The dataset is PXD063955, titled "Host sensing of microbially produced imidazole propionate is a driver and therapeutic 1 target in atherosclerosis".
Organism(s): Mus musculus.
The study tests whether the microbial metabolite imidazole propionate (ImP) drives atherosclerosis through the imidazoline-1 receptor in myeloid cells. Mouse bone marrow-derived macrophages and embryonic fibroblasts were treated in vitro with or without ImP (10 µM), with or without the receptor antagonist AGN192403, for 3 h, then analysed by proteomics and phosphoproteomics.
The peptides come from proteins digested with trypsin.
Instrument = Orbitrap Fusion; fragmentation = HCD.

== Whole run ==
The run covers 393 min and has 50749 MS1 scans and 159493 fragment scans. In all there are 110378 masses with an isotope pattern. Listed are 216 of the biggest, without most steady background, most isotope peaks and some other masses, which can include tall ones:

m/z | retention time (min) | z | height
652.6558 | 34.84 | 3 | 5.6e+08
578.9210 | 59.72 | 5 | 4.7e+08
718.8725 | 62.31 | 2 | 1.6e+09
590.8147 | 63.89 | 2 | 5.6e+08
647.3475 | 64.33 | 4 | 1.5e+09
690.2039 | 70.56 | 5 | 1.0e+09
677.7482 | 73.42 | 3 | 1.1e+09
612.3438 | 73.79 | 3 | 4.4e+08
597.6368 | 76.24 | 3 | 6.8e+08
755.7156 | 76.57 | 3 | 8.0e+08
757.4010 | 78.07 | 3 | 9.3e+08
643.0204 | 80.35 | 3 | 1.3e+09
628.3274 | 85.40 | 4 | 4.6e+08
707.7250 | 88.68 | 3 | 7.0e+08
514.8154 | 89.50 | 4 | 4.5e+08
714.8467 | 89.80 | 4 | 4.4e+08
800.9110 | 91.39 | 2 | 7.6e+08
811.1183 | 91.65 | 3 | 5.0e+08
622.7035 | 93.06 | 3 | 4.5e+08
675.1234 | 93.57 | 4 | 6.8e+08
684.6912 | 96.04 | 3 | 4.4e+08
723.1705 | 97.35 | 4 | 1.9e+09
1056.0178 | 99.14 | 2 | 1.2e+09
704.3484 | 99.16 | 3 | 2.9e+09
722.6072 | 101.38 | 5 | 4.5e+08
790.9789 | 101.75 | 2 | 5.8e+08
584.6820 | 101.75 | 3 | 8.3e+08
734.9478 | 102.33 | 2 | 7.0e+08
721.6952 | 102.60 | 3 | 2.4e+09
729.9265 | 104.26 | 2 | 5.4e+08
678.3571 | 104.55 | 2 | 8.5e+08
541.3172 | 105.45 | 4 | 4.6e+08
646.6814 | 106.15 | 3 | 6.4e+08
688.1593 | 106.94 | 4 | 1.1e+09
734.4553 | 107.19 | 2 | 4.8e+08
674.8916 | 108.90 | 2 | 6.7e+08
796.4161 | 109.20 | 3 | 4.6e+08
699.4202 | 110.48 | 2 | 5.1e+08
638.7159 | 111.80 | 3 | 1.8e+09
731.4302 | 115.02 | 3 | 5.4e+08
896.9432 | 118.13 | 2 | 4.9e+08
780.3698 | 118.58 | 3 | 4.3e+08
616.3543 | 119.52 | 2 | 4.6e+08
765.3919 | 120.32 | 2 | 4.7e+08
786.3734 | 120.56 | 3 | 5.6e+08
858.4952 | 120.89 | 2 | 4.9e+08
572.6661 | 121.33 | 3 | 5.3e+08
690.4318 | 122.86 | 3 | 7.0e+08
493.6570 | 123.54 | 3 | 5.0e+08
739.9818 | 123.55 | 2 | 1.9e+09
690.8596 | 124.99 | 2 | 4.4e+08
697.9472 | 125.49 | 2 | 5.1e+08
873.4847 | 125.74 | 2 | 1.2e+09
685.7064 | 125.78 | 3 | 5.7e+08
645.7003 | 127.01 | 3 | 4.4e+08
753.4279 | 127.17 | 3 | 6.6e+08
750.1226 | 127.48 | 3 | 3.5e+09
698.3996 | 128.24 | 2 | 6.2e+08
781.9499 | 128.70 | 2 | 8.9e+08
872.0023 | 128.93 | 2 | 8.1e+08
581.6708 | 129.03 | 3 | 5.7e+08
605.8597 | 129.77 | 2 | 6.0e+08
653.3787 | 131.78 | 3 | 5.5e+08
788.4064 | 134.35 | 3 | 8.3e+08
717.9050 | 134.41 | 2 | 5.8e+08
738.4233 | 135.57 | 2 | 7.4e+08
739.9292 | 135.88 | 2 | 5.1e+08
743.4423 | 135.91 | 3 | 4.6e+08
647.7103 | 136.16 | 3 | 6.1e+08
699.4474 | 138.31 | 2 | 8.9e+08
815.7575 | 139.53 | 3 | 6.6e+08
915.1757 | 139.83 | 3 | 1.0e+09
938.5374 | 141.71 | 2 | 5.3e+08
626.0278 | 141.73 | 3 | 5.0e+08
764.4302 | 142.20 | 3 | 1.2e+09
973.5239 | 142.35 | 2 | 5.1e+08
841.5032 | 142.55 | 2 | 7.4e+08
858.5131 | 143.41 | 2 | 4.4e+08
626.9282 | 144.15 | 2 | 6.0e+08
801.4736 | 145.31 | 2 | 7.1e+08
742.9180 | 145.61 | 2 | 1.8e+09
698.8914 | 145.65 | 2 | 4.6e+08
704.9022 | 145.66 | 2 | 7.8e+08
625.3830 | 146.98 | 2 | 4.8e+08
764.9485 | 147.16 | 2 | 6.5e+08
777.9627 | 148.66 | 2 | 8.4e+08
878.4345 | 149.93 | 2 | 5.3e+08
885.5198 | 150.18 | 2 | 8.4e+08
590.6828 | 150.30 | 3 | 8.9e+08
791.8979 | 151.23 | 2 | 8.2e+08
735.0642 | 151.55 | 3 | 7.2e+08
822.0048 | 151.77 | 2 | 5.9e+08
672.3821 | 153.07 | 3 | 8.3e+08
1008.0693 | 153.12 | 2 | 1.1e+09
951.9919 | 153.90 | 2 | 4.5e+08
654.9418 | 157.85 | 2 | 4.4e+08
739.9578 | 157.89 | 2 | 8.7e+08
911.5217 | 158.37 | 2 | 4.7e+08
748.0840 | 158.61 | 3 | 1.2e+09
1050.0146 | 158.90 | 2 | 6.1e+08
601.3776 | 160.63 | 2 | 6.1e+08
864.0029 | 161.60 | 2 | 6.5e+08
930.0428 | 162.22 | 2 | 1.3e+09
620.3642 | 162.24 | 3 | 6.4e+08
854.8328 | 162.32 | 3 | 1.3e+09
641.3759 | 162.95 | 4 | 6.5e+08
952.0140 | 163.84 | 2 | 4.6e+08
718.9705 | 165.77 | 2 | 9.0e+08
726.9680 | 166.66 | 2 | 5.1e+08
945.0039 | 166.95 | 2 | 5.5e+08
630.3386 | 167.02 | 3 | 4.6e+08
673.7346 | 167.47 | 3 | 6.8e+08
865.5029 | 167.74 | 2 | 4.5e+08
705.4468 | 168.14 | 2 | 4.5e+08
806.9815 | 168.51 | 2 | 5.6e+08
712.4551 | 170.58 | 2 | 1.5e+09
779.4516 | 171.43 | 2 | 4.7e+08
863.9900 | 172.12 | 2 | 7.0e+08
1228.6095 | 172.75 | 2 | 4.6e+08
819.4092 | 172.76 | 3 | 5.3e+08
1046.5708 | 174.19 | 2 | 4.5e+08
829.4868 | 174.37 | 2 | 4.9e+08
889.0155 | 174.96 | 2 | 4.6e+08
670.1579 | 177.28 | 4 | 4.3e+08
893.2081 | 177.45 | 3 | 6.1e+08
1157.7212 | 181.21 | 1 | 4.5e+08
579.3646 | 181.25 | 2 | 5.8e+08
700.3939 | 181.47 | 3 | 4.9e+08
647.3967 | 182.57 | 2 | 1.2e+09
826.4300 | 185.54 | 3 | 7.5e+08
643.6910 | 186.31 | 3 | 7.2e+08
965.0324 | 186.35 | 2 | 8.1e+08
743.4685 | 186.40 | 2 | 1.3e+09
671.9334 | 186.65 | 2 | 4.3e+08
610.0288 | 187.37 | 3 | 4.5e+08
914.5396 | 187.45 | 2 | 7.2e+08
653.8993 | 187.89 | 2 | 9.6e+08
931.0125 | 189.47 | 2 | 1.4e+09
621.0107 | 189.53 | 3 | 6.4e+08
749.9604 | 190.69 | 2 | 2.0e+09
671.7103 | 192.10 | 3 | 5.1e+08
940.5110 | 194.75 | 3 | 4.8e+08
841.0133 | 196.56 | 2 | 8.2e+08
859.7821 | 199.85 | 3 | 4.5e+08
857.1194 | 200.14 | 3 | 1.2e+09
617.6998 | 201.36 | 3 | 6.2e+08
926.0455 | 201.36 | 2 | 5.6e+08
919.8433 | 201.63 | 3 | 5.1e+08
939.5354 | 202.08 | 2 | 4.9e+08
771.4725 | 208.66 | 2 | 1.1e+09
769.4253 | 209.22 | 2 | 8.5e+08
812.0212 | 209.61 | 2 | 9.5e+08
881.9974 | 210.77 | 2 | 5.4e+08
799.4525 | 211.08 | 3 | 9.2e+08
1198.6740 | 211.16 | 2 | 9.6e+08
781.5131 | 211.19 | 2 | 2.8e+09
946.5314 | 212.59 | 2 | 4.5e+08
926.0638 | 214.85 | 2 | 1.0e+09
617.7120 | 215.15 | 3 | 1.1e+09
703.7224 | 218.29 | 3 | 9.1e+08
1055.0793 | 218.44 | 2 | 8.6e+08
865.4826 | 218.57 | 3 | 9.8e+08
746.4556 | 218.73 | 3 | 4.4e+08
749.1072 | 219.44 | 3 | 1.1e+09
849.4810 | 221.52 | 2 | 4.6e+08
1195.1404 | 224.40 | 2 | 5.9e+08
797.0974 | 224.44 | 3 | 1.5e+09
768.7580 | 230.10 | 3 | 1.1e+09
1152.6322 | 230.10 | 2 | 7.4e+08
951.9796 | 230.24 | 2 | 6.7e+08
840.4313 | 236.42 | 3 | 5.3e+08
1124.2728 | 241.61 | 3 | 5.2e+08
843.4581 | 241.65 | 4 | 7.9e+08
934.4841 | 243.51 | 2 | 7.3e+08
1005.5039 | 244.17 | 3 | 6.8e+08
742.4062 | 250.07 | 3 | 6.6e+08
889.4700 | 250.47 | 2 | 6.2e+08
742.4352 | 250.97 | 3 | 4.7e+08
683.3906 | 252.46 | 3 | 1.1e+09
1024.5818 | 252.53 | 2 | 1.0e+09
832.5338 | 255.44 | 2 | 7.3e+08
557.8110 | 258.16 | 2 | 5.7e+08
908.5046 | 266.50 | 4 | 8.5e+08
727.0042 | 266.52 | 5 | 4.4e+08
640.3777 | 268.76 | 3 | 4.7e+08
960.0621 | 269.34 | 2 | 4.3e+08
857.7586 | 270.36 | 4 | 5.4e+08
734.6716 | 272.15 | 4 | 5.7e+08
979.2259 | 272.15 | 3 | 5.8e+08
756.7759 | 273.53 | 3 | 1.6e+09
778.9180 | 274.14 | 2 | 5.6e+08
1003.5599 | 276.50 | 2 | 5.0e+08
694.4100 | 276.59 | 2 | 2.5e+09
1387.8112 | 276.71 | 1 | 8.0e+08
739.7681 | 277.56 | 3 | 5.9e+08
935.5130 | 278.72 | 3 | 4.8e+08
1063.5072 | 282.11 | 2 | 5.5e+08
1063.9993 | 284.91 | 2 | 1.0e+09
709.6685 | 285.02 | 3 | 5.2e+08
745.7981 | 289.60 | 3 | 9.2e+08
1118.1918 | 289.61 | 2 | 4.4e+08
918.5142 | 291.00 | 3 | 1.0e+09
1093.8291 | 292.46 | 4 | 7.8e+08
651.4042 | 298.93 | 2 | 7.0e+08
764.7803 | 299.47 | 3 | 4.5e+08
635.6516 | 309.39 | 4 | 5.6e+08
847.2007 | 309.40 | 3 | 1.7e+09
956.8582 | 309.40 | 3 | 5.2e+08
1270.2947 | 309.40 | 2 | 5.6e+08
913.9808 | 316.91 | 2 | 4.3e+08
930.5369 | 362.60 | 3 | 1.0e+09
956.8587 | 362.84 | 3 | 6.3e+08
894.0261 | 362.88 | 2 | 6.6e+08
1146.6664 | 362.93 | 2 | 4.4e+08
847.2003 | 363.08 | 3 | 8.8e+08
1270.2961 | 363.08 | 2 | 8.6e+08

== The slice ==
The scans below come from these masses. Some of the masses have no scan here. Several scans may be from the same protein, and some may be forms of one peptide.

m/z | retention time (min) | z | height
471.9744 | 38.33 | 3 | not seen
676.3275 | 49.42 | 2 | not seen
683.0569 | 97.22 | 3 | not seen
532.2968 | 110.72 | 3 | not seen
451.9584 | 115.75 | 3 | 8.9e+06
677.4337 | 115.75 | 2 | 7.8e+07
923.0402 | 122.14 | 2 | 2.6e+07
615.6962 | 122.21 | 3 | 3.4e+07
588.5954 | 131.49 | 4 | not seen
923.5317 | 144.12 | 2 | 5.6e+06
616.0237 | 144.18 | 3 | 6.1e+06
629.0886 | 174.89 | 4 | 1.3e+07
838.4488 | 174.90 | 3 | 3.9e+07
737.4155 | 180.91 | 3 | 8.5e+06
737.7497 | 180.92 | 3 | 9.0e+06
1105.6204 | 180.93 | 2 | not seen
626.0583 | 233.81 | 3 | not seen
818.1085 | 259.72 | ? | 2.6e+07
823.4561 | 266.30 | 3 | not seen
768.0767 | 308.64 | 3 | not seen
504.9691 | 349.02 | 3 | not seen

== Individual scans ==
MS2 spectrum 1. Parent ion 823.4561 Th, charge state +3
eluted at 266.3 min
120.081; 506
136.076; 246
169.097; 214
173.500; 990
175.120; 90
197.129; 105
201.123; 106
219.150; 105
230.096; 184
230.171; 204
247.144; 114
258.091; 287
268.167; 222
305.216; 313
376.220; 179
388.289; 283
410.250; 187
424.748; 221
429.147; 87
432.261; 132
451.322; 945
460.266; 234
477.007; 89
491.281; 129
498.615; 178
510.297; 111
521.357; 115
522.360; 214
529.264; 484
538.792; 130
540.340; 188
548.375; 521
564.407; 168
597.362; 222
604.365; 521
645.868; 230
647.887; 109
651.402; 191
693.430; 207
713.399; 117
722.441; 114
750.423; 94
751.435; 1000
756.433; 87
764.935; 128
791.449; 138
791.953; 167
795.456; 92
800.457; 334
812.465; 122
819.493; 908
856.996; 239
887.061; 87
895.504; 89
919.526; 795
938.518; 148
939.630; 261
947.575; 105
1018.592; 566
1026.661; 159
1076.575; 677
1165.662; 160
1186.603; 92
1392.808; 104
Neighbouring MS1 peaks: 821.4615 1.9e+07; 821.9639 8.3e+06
Top candidate: [+304.2071]-EGIFPAVFVQPC[+57.0215]PAEAK[+304.2071] (confident)
Protein: SH3 domain-containing protein 19 (Sh3d19, Q91X43)
Assigned peaks: 120.081 is imm F; 169.097 is internal PA; 219.150 is internal VF-CO; 230.096 is internal PC[+57.0215]-CO; 247.144 is internal VF; 258.091 is internal PC[+57.0215]; 268.167 is internal PAV; 305.216 is cleaved tag; 410.250 is y5^2+; 451.322 is y1; 491.281 is b2; 522.360 is y2; 538.792 is y7^2+; 604.365 is b3; 651.402 is y3; 722.441 is y4; 751.435 is b4; 819.493 is y5; 919.526 is b6; 1018.592 is b7; 1076.575 is y7; 1165.662 is b8

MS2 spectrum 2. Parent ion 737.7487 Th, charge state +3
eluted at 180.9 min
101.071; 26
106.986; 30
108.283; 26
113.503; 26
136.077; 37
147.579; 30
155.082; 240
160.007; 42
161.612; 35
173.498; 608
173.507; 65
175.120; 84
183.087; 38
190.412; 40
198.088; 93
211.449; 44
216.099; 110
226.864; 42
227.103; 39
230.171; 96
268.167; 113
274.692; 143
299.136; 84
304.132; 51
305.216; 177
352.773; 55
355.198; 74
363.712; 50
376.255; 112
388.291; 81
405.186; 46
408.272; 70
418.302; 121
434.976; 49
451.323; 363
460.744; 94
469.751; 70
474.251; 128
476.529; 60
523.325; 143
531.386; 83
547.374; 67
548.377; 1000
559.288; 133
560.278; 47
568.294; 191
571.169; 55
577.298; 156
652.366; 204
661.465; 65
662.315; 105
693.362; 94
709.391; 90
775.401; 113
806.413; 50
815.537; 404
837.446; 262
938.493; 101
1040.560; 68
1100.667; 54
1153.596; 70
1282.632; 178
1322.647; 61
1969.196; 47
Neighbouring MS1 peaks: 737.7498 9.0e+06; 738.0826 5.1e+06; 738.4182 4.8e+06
Top candidate: [+304.2071]-AFEGQTNTEIPGLPK[+304.2071] selected as M+1 (confident)
Protein: SH3 domain-containing protein 19 (Sh3d19, Q91X43)
Assigned peaks: 101.071 is imm Q; 155.082 is internal PG; 198.088 is internal TN-H2O; 216.099 is internal TN; 268.167 is internal IPG; 274.692 is y2^2+; 305.216 is cleaved tag; 376.255 is b1; 408.272 is y5^2+; 451.323 is y1; 523.325 is b2; 548.377 is y2; 652.366 is b3; 661.465 is y3; 709.391 is b4; 815.537 is y5; 837.446 is b5; 938.493 is b6; 1153.596 is b8; 1282.632 is b9

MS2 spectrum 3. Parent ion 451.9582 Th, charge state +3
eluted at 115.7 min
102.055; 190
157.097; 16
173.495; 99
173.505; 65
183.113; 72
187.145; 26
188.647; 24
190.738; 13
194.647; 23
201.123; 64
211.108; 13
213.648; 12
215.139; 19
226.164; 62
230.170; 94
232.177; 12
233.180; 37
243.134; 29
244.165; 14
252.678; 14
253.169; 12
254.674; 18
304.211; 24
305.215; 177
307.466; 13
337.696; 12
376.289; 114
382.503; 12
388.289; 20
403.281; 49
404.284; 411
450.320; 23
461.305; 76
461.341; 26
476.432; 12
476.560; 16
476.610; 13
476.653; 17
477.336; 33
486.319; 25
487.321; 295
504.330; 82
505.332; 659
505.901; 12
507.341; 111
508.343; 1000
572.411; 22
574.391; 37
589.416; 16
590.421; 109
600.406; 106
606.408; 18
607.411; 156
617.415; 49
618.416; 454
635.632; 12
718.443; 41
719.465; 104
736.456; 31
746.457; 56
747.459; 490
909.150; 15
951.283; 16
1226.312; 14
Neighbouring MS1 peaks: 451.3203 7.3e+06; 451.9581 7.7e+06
Top candidate: [+304.2071]-VTLEVGK[+304.2071] (probable)
Protein: Endothelial differentiation-related factor 1 (Edf1, Q9JMG1)
Assigned peaks: 102.055 is imm E; 157.097 is internal VG; 187.145 is internal TL-CO; 215.139 is internal TL; 226.164 is y1^2+; 243.134 is internal LE; 254.674 is y2^2+; 304.211 is y3^2+; 305.215 is cleaved tag; 376.289 is a1; 404.284 is b1; 477.336 is a2; 487.321 is b2-H2O; 505.332 is b2; 508.343 is y2; 590.421 is a3; 600.406 is b3-H2O; 607.411 is y3; 618.416 is b3; 718.443 is y4-H2O; 719.465 is a4; 736.456 is y4; 747.459 is b4

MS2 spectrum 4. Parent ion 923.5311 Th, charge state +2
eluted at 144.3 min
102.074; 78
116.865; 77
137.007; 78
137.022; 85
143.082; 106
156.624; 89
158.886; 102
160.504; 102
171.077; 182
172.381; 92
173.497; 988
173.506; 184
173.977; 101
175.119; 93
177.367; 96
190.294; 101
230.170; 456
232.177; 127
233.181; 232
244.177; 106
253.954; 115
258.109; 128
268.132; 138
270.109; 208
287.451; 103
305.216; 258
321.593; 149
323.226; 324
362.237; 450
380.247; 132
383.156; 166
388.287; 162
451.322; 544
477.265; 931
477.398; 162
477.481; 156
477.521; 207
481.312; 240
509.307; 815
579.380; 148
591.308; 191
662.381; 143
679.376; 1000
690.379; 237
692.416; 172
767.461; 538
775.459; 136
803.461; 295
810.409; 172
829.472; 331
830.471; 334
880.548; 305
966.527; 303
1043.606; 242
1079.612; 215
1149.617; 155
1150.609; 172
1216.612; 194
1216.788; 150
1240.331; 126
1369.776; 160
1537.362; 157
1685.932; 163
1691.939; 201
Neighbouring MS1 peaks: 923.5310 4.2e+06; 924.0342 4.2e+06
Top candidate: [+304.2071]-GN[+0.9840]NVLYISTQK[+304.2071] (confident)
Protein: U6 snRNA-associated Sm-like protein LSm6 (Lsm6, P62313)
Assigned peaks: 305.216 is cleaved tag; 362.237 is b1; 451.322 is y1; 477.265 is b2; 579.380 is y2; 591.308 is b3; 662.381 is a4; 690.379 is b4; 767.461 is y4; 803.461 is b5; 880.548 is y5; 966.527 is b6; 1043.606 is y6; 1079.612 is b7; 1149.617 is b8-NH3

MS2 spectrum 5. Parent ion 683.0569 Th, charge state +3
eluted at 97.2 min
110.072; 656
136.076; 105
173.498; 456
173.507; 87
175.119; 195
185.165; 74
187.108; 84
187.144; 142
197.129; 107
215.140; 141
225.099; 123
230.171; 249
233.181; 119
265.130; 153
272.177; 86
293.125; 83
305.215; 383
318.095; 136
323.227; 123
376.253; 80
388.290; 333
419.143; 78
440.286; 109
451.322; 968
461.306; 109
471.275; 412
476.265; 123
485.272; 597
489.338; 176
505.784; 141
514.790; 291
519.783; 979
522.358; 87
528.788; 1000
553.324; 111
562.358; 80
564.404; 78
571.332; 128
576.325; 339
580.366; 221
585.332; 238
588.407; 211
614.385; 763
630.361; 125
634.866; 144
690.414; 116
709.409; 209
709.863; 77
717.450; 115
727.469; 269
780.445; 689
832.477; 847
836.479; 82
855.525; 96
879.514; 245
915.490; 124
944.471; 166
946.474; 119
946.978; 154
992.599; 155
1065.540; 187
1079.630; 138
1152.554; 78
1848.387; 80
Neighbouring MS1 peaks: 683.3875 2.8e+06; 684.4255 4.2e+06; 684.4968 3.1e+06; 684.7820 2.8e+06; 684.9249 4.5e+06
Top candidate: LTSDDVK[+304.2071]EQIYK[+304.2071] (probable)
Protein: Small ribosomal subunit protein uS15 (Rps13, P62301)
Assigned peaks: 136.076 is imm Y; 187.144 is a2; 197.129 is b2-H2O; 215.140 is b2; 305.215 is cleaved tag; 451.322 is y1; 614.385 is y2; 727.469 is y3; 855.525 is y4

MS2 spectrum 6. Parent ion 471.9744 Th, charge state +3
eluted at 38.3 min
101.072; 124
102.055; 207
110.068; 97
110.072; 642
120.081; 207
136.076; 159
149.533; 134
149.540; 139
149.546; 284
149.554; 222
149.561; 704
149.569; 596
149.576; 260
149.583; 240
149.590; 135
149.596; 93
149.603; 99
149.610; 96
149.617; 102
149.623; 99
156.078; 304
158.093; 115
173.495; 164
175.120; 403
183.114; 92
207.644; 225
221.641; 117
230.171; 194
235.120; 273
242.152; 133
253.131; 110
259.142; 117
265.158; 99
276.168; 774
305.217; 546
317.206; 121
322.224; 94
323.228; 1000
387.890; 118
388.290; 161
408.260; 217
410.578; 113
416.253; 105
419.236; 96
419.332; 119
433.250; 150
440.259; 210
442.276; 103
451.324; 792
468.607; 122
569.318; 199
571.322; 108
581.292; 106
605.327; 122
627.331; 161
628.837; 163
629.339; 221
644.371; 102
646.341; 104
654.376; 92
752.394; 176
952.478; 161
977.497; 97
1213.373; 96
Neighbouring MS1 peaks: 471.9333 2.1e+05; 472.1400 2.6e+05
Top candidate: unidentified

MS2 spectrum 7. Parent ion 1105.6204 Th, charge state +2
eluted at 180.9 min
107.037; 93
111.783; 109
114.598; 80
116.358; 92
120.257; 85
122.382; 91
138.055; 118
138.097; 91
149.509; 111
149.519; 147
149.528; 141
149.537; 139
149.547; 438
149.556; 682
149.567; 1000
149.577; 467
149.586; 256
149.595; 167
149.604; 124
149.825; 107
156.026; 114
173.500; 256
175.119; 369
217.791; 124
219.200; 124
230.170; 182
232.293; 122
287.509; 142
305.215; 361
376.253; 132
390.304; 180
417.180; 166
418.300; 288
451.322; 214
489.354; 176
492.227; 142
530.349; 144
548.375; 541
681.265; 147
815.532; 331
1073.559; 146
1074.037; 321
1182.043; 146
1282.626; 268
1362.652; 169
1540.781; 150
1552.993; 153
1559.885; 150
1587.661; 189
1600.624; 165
Top candidate: [+304.2071]-AFEGQTNTEIPGLPK[+304.2071] (probable)
Protein: SH3 domain-containing protein 19 (Sh3d19, Q91X43)
Assigned peaks: 305.215 is cleaved tag; 376.253 is b1; 451.322 is y1; 548.375 is y2; 815.532 is y5; 1282.626 is b9

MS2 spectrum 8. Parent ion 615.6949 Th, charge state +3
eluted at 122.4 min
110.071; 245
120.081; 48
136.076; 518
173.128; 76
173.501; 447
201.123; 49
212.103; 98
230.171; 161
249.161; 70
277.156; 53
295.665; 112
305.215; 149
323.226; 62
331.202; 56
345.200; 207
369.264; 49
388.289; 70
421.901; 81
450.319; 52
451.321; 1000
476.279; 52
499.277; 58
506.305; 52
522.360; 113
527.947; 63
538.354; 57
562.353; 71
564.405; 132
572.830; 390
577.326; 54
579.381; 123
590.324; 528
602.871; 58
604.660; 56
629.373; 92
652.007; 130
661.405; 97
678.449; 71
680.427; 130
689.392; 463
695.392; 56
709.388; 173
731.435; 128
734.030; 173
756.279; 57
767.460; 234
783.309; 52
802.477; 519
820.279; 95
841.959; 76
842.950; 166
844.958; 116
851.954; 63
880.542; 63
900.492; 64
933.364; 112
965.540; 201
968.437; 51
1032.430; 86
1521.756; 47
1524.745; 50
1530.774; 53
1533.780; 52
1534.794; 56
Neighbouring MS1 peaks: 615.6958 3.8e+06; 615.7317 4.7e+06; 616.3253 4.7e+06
Against scan 4, this peptide measures about 0.98 Da lighter. The peaks in common include that scan's y1, y2, y4 and y5. Shifted by that mass: scan 4's b2 to 476.279, b3 to 590.324, b4 to 689.392, b5 to 802.477, b6 to 965.540.
Top candidate: [+304.2071]-GNNVLYISTQK[+304.2071] (confident)
Protein: U6 snRNA-associated Sm-like protein LSm6 (Lsm6, P62313)
Assigned peaks: 136.076 is imm Y; 173.128 is internal IS-CO; 201.123 is internal IS; 249.161 is internal LY-CO; 277.156 is internal LY; 305.215 is cleaved tag; 451.321 is y1; 476.279 is b2; 562.353 is y2-NH3; 579.381 is y2; 590.324 is b3; 680.427 is y3; 689.392 is b4; 767.460 is y4; 802.477 is b5; 880.542 is y5; 965.540 is b6

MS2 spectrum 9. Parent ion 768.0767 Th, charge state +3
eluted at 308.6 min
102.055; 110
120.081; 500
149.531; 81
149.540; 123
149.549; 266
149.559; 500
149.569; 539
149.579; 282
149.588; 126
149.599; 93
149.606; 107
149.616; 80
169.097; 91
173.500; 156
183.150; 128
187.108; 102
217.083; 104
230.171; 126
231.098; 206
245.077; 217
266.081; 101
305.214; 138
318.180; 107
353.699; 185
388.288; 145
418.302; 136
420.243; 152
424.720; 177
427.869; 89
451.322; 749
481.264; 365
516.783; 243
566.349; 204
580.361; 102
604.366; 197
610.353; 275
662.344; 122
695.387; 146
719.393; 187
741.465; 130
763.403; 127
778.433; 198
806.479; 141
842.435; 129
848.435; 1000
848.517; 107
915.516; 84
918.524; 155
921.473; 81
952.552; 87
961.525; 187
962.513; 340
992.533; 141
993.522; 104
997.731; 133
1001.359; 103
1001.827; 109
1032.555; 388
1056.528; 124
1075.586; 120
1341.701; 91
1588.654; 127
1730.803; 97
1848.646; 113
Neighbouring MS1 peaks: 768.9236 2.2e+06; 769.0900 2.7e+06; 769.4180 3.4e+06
Top candidate: no reliable match
A peptide near this m/z would explain some peaks: [+304.2071]-DLADELALVDVM[+15.9949]EDK[+304.2071], 3+, precursor 767.41. Ions: 451.322 is y1; 566.349 is y2; 604.366 is b3; 695.387 is y3; 719.393 is b4; 848.435 is b5; 1032.555 is b7

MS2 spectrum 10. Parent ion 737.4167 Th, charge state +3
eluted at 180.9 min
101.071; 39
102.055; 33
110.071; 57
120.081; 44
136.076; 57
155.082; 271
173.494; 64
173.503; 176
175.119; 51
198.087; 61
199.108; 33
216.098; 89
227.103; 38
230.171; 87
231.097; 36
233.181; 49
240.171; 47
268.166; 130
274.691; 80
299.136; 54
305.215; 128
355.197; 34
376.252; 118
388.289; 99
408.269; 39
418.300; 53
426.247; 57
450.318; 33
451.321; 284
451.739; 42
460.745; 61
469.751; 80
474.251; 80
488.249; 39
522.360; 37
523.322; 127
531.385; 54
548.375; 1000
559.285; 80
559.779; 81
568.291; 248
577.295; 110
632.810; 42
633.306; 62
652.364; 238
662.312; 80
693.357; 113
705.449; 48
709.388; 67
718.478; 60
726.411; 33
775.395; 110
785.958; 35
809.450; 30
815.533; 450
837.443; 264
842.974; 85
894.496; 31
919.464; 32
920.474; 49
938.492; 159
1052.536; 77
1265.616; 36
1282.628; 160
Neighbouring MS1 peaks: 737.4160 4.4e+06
Same neutral mass as scan 7, in a different charge state and at about the same time. Shared peaks include scan 7's b1, b9, y1, y2 and y5.
Top candidate: [+304.2071]-AFEGQTNTEIPGLPK[+304.2071] (confident)
Protein: SH3 domain-containing protein 19 (Sh3d19, Q91X43)
Assigned peaks: 101.071 is imm Q; 102.055 is imm E; 120.081 is imm F; 155.082 is internal PG; 198.087 is internal TN-H2O; 216.098 is internal TN; 231.097 is internal TE; 268.166 is internal IPG; 274.691 is y2^2+; 305.215 is cleaved tag; 376.252 is b1; 408.269 is y5^2+; 451.321 is y1; 523.322 is b2; 548.375 is y2; 652.364 is b3; 709.388 is b4; 718.478 is y4; 809.450 is a5; 815.533 is y5; 837.443 is b5; 920.474 is b6-H2O; 938.492 is b6; 1052.536 is b7; 1282.628 is b9

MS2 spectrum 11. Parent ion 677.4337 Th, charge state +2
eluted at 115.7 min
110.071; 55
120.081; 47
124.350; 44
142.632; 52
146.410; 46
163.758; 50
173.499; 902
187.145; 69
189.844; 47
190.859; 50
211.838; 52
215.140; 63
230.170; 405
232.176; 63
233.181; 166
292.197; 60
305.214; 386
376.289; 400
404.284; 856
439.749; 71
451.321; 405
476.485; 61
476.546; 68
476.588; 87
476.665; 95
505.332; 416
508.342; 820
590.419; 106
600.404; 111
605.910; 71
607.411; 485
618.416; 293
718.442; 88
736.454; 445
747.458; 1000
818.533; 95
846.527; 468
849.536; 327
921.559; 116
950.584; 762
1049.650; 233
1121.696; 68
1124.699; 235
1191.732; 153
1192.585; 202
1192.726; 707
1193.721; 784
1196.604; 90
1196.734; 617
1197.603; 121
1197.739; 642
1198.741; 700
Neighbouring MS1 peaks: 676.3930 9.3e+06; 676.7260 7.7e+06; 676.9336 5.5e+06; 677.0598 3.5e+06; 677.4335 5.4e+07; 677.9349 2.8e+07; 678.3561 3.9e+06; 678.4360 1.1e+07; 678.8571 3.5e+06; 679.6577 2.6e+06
The same neutral mass as scan 3, in a different charge state and at about the same time. Shared peaks include scan 3's b1, b2, b3, b4, y2, y3 and y4.
Top candidate: [+304.2071]-VTLEVGK[+304.2071] (confident)
Protein: Endothelial differentiation-related factor 1 (Edf1, Q9JMG1)
Assigned peaks: 187.145 is internal TL-CO; 215.140 is internal TL; 305.214 is cleaved tag; 376.289 is a1; 404.284 is b1; 451.321 is y1; 505.332 is b2; 508.342 is y2; 590.419 is a3; 600.404 is b3-H2O; 607.411 is y3; 618.416 is b3; 718.442 is y4-H2O; 736.454 is y4; 747.458 is b4; 818.533 is a5; 846.527 is b5; 849.536 is y5; 950.584 is y6

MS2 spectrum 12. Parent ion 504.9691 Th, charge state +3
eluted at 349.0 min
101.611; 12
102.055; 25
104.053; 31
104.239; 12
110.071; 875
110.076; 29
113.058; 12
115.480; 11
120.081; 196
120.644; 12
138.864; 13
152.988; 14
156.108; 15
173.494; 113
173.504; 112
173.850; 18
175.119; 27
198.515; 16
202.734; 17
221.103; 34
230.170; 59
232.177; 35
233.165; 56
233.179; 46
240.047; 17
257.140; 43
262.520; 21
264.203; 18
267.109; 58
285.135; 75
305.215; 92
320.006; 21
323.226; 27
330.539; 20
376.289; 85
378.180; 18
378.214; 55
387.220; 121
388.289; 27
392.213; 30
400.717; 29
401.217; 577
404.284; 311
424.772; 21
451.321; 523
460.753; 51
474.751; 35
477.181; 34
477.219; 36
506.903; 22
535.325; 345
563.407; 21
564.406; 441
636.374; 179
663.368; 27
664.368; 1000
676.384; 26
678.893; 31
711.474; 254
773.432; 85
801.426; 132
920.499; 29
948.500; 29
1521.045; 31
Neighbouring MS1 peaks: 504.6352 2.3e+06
Top candidate: no confident match

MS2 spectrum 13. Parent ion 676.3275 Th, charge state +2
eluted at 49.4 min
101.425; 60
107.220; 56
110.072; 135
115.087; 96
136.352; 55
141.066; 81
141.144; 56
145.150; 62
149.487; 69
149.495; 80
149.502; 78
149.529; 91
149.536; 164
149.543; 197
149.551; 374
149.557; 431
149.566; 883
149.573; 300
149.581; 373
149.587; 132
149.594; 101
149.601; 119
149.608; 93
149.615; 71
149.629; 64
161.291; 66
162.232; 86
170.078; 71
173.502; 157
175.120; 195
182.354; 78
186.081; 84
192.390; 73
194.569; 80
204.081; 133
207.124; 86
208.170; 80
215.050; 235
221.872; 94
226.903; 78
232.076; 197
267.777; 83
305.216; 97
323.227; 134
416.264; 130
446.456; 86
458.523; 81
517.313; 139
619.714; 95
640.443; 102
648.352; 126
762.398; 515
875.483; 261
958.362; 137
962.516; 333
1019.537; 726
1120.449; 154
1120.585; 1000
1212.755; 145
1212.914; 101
Top candidate: none found

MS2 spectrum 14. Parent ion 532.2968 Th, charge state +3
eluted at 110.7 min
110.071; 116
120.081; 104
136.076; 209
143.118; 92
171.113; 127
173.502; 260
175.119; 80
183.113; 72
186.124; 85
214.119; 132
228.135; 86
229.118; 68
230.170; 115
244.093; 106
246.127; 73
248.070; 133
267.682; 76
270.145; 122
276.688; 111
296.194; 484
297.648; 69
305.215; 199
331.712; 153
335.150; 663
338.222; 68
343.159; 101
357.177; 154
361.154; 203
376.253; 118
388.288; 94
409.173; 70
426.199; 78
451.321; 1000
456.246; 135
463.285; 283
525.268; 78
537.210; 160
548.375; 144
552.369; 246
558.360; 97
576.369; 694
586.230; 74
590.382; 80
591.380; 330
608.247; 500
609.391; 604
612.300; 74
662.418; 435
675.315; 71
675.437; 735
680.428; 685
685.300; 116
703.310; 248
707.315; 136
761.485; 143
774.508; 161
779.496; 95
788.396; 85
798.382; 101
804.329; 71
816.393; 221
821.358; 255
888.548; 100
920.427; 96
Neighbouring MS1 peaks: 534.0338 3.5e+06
Top candidate: LGGEVSC[+57.0215]LVAGTK[+304.2071] (confident)
Protein: Electron transfer flavoprotein subunit alpha, mitochondrial (Etfa, Q99LC5)
Assigned peaks: 143.118 is a2; 171.113 is b2; 228.135 is b3; 229.118 is internal EV; 244.093 is internal GGE; 248.070 is internal SC[+57.0215]; 267.682 is y2-H2O^2+; 276.688 is y2^2+; 296.194 is y3-H2O^2+; 305.215 is cleaved tag; 331.712 is y4-H2O^2+; 343.159 is internal GGEV; 357.177 is b4; 361.154 is internal SC[+57.0215]L; 451.321 is y1; 456.246 is b5; 525.268 is b6-H2O; 552.369 is y2; 591.380 is y3-H2O; 609.391 is y3; 662.418 is y4-H2O; 675.315 is a7; 680.428 is y4; 685.300 is b7-H2O; 703.310 is b7; 761.485 is y5-H2O; 779.496 is y5; 788.396 is a8; 798.382 is b8-H2O; 816.393 is b8

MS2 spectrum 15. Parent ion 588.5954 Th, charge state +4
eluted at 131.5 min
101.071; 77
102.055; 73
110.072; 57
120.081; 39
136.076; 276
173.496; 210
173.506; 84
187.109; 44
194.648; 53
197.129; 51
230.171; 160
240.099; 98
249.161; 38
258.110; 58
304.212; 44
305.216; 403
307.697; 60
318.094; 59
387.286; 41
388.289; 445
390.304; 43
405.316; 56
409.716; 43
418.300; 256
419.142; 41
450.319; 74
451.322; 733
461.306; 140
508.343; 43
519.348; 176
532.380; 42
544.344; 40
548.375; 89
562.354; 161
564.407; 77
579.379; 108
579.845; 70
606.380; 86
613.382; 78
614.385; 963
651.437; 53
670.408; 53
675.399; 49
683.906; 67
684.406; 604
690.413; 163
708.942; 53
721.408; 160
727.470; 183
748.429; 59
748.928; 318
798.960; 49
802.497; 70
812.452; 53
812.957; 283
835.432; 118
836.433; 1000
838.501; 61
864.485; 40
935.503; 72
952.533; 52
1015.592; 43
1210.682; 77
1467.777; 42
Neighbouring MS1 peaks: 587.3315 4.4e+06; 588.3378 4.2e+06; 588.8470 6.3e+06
Compared with scan 5, the neutral mass is about 304.20 Da heavier. Shared peaks include that scan's y1, y2 and y3. Moved by the same mass: scan 5's b2 to 519.348.
Top candidate: [+304.2071]-LTSDDVK[+304.2071]EQIYK[+304.2071] (confident)
Protein: Small ribosomal subunit protein uS15 (Rps13, P62301)
Assigned peaks: 101.071 is imm Q; 102.055 is imm E; 136.076 is imm Y; 240.099 is internal EQ-H2O; 258.110 is internal EQ; 305.216 is cleaved tag; 307.697 is y2^2+; 318.094 is internal SDD; 390.304 is a1; 418.300 is b1; 419.142 is internal TSDD; 451.322 is y1; 519.348 is b2; 532.380 is internal VK[+304.2071]; 544.344 is internal K[+304.2071]E-H2O; 562.354 is internal K[+304.2071]E; 606.380 is b3; 614.385 is y2; 675.399 is b7-H2O^2+; 684.406 is b7^2+; 690.413 is internal K[+304.2071]EQ; 708.942 is y6^2+; 721.408 is b4; 727.470 is y3; 748.928 is b8^2+; 812.957 is b9^2+; 836.433 is b5; 838.501 is y4-NH3; 935.503 is b6

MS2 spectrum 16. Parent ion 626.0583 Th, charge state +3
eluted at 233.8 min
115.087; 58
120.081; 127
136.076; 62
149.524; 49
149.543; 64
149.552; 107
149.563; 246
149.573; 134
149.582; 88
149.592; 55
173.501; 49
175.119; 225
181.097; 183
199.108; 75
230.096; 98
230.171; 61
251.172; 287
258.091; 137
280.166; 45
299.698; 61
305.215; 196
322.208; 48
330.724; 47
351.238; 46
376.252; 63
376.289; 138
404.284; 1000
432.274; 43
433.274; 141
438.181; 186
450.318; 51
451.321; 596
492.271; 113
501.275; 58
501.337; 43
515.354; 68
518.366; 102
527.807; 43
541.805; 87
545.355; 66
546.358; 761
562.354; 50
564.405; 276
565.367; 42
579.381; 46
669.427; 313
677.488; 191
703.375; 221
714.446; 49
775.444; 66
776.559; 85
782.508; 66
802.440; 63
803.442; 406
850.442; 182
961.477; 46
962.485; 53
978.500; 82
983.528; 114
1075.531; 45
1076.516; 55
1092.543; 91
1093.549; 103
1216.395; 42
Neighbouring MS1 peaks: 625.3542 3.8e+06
Top candidate: [+304.2071]-AGIPC[+57.0215]PTVVLLK[+304.2071] (confident)
Protein: Serine/threonine-protein kinase RIO3 (Riok3, Q9DBU3)
Assigned peaks: 305.215 is cleaved tag; 376.252 is b1; 433.274 is b2; 451.321 is y1; 518.366 is a3; 546.358 is b3; 564.405 is y2; 677.488 is y3; 775.444 is a5; 776.559 is y4; 803.442 is b5; 983.528 is b7-H2O
Probably mixed in: [+304.2071]-VPPAINQFTQALDR, 3+, precursor 625.35. Ions: 175.119 is y1; 501.337 is b2; 669.427 is b4; 703.375 is y6; 782.508 is b5; 850.442 is y7; 978.500 is y8; 1092.543 is y9

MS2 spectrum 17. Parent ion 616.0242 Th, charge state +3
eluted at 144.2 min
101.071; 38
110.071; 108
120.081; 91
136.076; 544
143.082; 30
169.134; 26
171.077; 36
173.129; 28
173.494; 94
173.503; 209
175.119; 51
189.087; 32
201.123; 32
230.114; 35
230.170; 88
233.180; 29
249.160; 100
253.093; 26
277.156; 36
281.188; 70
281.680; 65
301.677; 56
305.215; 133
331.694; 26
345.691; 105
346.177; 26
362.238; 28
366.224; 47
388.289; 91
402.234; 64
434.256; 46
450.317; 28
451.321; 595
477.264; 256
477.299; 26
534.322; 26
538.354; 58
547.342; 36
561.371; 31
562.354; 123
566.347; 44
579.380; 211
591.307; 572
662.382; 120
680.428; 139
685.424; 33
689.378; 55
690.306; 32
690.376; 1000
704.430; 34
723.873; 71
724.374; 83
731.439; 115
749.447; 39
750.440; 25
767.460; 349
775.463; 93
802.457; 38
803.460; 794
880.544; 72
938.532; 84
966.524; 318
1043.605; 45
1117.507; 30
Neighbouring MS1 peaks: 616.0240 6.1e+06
Same neutral mass as scan 4, in a different charge state and at about the same time. Shared peaks include that scan's b4, b5, b6, y1, y2, y4, y5 and y6.
Top candidate: [+304.2071]-GN[+0.9840]NVLYISTQK[+304.2071] (confident)
Protein: U6 snRNA-associated Sm-like protein LSm6 (Lsm6, P62313)
Assigned peaks: 101.071 is imm Q; 136.076 is imm Y; 171.077 is internal ST-H2O; 173.129 is internal IS-CO; 189.087 is internal ST; 201.123 is internal IS; 230.114 is internal TQ; 249.160 is internal LY-CO; 277.156 is internal LY; 281.680 is y2-NH3^2+; 305.215 is cleaved tag; 362.238 is b1; 451.321 is y1; 477.264 is b2; 561.371 is y2-H2O; 562.354 is y2-NH3; 579.380 is y2; 591.307 is b3; 662.382 is a4; 680.428 is y3; 690.376 is b4; 749.447 is y4-H2O; 750.440 is y4-NH3; 767.460 is y4; 775.463 is a5; 803.460 is b5; 880.544 is y5; 938.532 is a6; 966.524 is b6; 1043.605 is y6

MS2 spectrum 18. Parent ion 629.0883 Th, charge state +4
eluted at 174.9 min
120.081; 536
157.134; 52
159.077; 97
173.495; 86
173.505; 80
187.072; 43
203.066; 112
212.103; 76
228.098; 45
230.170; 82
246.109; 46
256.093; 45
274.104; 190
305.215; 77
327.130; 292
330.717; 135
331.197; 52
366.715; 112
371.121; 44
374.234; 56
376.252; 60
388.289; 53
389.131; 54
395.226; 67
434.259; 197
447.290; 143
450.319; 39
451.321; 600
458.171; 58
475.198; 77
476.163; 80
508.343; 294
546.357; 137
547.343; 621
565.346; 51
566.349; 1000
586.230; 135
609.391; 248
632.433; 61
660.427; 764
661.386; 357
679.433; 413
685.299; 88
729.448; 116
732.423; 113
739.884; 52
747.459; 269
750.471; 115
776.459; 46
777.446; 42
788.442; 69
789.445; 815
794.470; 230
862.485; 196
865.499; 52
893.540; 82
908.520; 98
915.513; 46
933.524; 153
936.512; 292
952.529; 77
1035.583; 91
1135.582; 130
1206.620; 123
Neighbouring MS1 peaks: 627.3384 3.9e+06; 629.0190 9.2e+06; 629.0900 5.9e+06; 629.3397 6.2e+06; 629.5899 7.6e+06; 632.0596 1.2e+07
Top candidate: [+304.2071]-AAVDAGFVPNDMQVGQTGK[+304.2071] (confident)
Protein: Electron transfer flavoprotein subunit alpha, mitochondrial (Etfa, Q99LC5)
Assigned peaks: 120.081 is imm F; 305.215 is cleaved tag; 327.130 is internal PND; 376.252 is b1; 447.290 is b2; 451.321 is y1; 458.171 is internal PNDM; 508.343 is y2; 546.357 is b3; 586.230 is internal PNDMQ; 609.391 is y3; 661.386 is b4; 685.299 is internal PNDMQV; 732.423 is b5; 739.884 is y11^2+; 776.459 is y5-H2O; 777.446 is y5-NH3; 789.445 is b6; 794.470 is y5; 893.540 is y6; 908.520 is a7; 936.512 is b7; 1035.583 is b8

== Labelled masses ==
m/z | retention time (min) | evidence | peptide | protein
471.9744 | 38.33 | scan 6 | unknown | -
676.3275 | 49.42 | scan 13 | unknown | -
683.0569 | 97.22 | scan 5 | LTSDDVK[+304.2071]EQIYK[+304.2071] | Rps13
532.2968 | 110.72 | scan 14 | LGGEVSC[+57.0215]LVAGTK[+304.2071] | Etfa
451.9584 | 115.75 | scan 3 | [+304.2071]-VTLEVGK[+304.2071] | Edf1
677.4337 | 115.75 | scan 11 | [+304.2071]-VTLEVGK[+304.2071] | Edf1
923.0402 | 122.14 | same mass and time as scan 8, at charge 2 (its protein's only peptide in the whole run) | [+304.2071]-GNNVLYISTQK[+304.2071] | Lsm6 (rests on one peptide)
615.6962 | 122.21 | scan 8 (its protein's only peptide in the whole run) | [+304.2071]-GNNVLYISTQK[+304.2071] | Lsm6 (rests on one peptide)
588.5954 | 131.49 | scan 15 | [+304.2071]-LTSDDVK[+304.2071]EQIYK[+304.2071] | Rps13
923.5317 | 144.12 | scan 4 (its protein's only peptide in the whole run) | [+304.2071]-GN[+0.9840]NVLYISTQK[+304.2071] | Lsm6 (rests on one peptide)
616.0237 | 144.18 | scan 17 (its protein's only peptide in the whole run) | [+304.2071]-GN[+0.9840]NVLYISTQK[+304.2071] | Lsm6 (rests on one peptide)
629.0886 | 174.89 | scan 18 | [+304.2071]-AAVDAGFVPNDMQVGQTGK[+304.2071] | Etfa
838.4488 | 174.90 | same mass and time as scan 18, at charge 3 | [+304.2071]-AAVDAGFVPNDMQVGQTGK[+304.2071] | Etfa
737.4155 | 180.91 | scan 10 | [+304.2071]-AFEGQTNTEIPGLPK[+304.2071] | Sh3d19
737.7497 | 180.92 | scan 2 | [+304.2071]-AFEGQTNTEIPGLPK[+304.2071] selected as M+1 | Sh3d19
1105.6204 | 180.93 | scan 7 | [+304.2071]-AFEGQTNTEIPGLPK[+304.2071] | Sh3d19
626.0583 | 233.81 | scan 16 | [+304.2071]-AGIPC[+57.0215]PTVVLLK[+304.2071] | Riok3
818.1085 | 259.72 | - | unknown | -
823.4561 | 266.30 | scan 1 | [+304.2071]-EGIFPAVFVQPC[+57.0215]PAEAK[+304.2071] | Sh3d19
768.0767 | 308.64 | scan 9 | unknown | -
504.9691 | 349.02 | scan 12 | unknown | -

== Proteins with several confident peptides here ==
- Scans 1, 2, 7 and 10: 2 peptides of SH3 domain-containing protein 19 (Sh3d19, Q91X43). These scans cover residues 19-33 and 706-722 of its 789 residues.
- Scans 14 and 18: 2 peptides of Electron transfer flavoprotein subunit alpha, mitochondrial (Etfa, Q99LC5). These scans cover residues 47-59 and 250-268 of its 333 residues.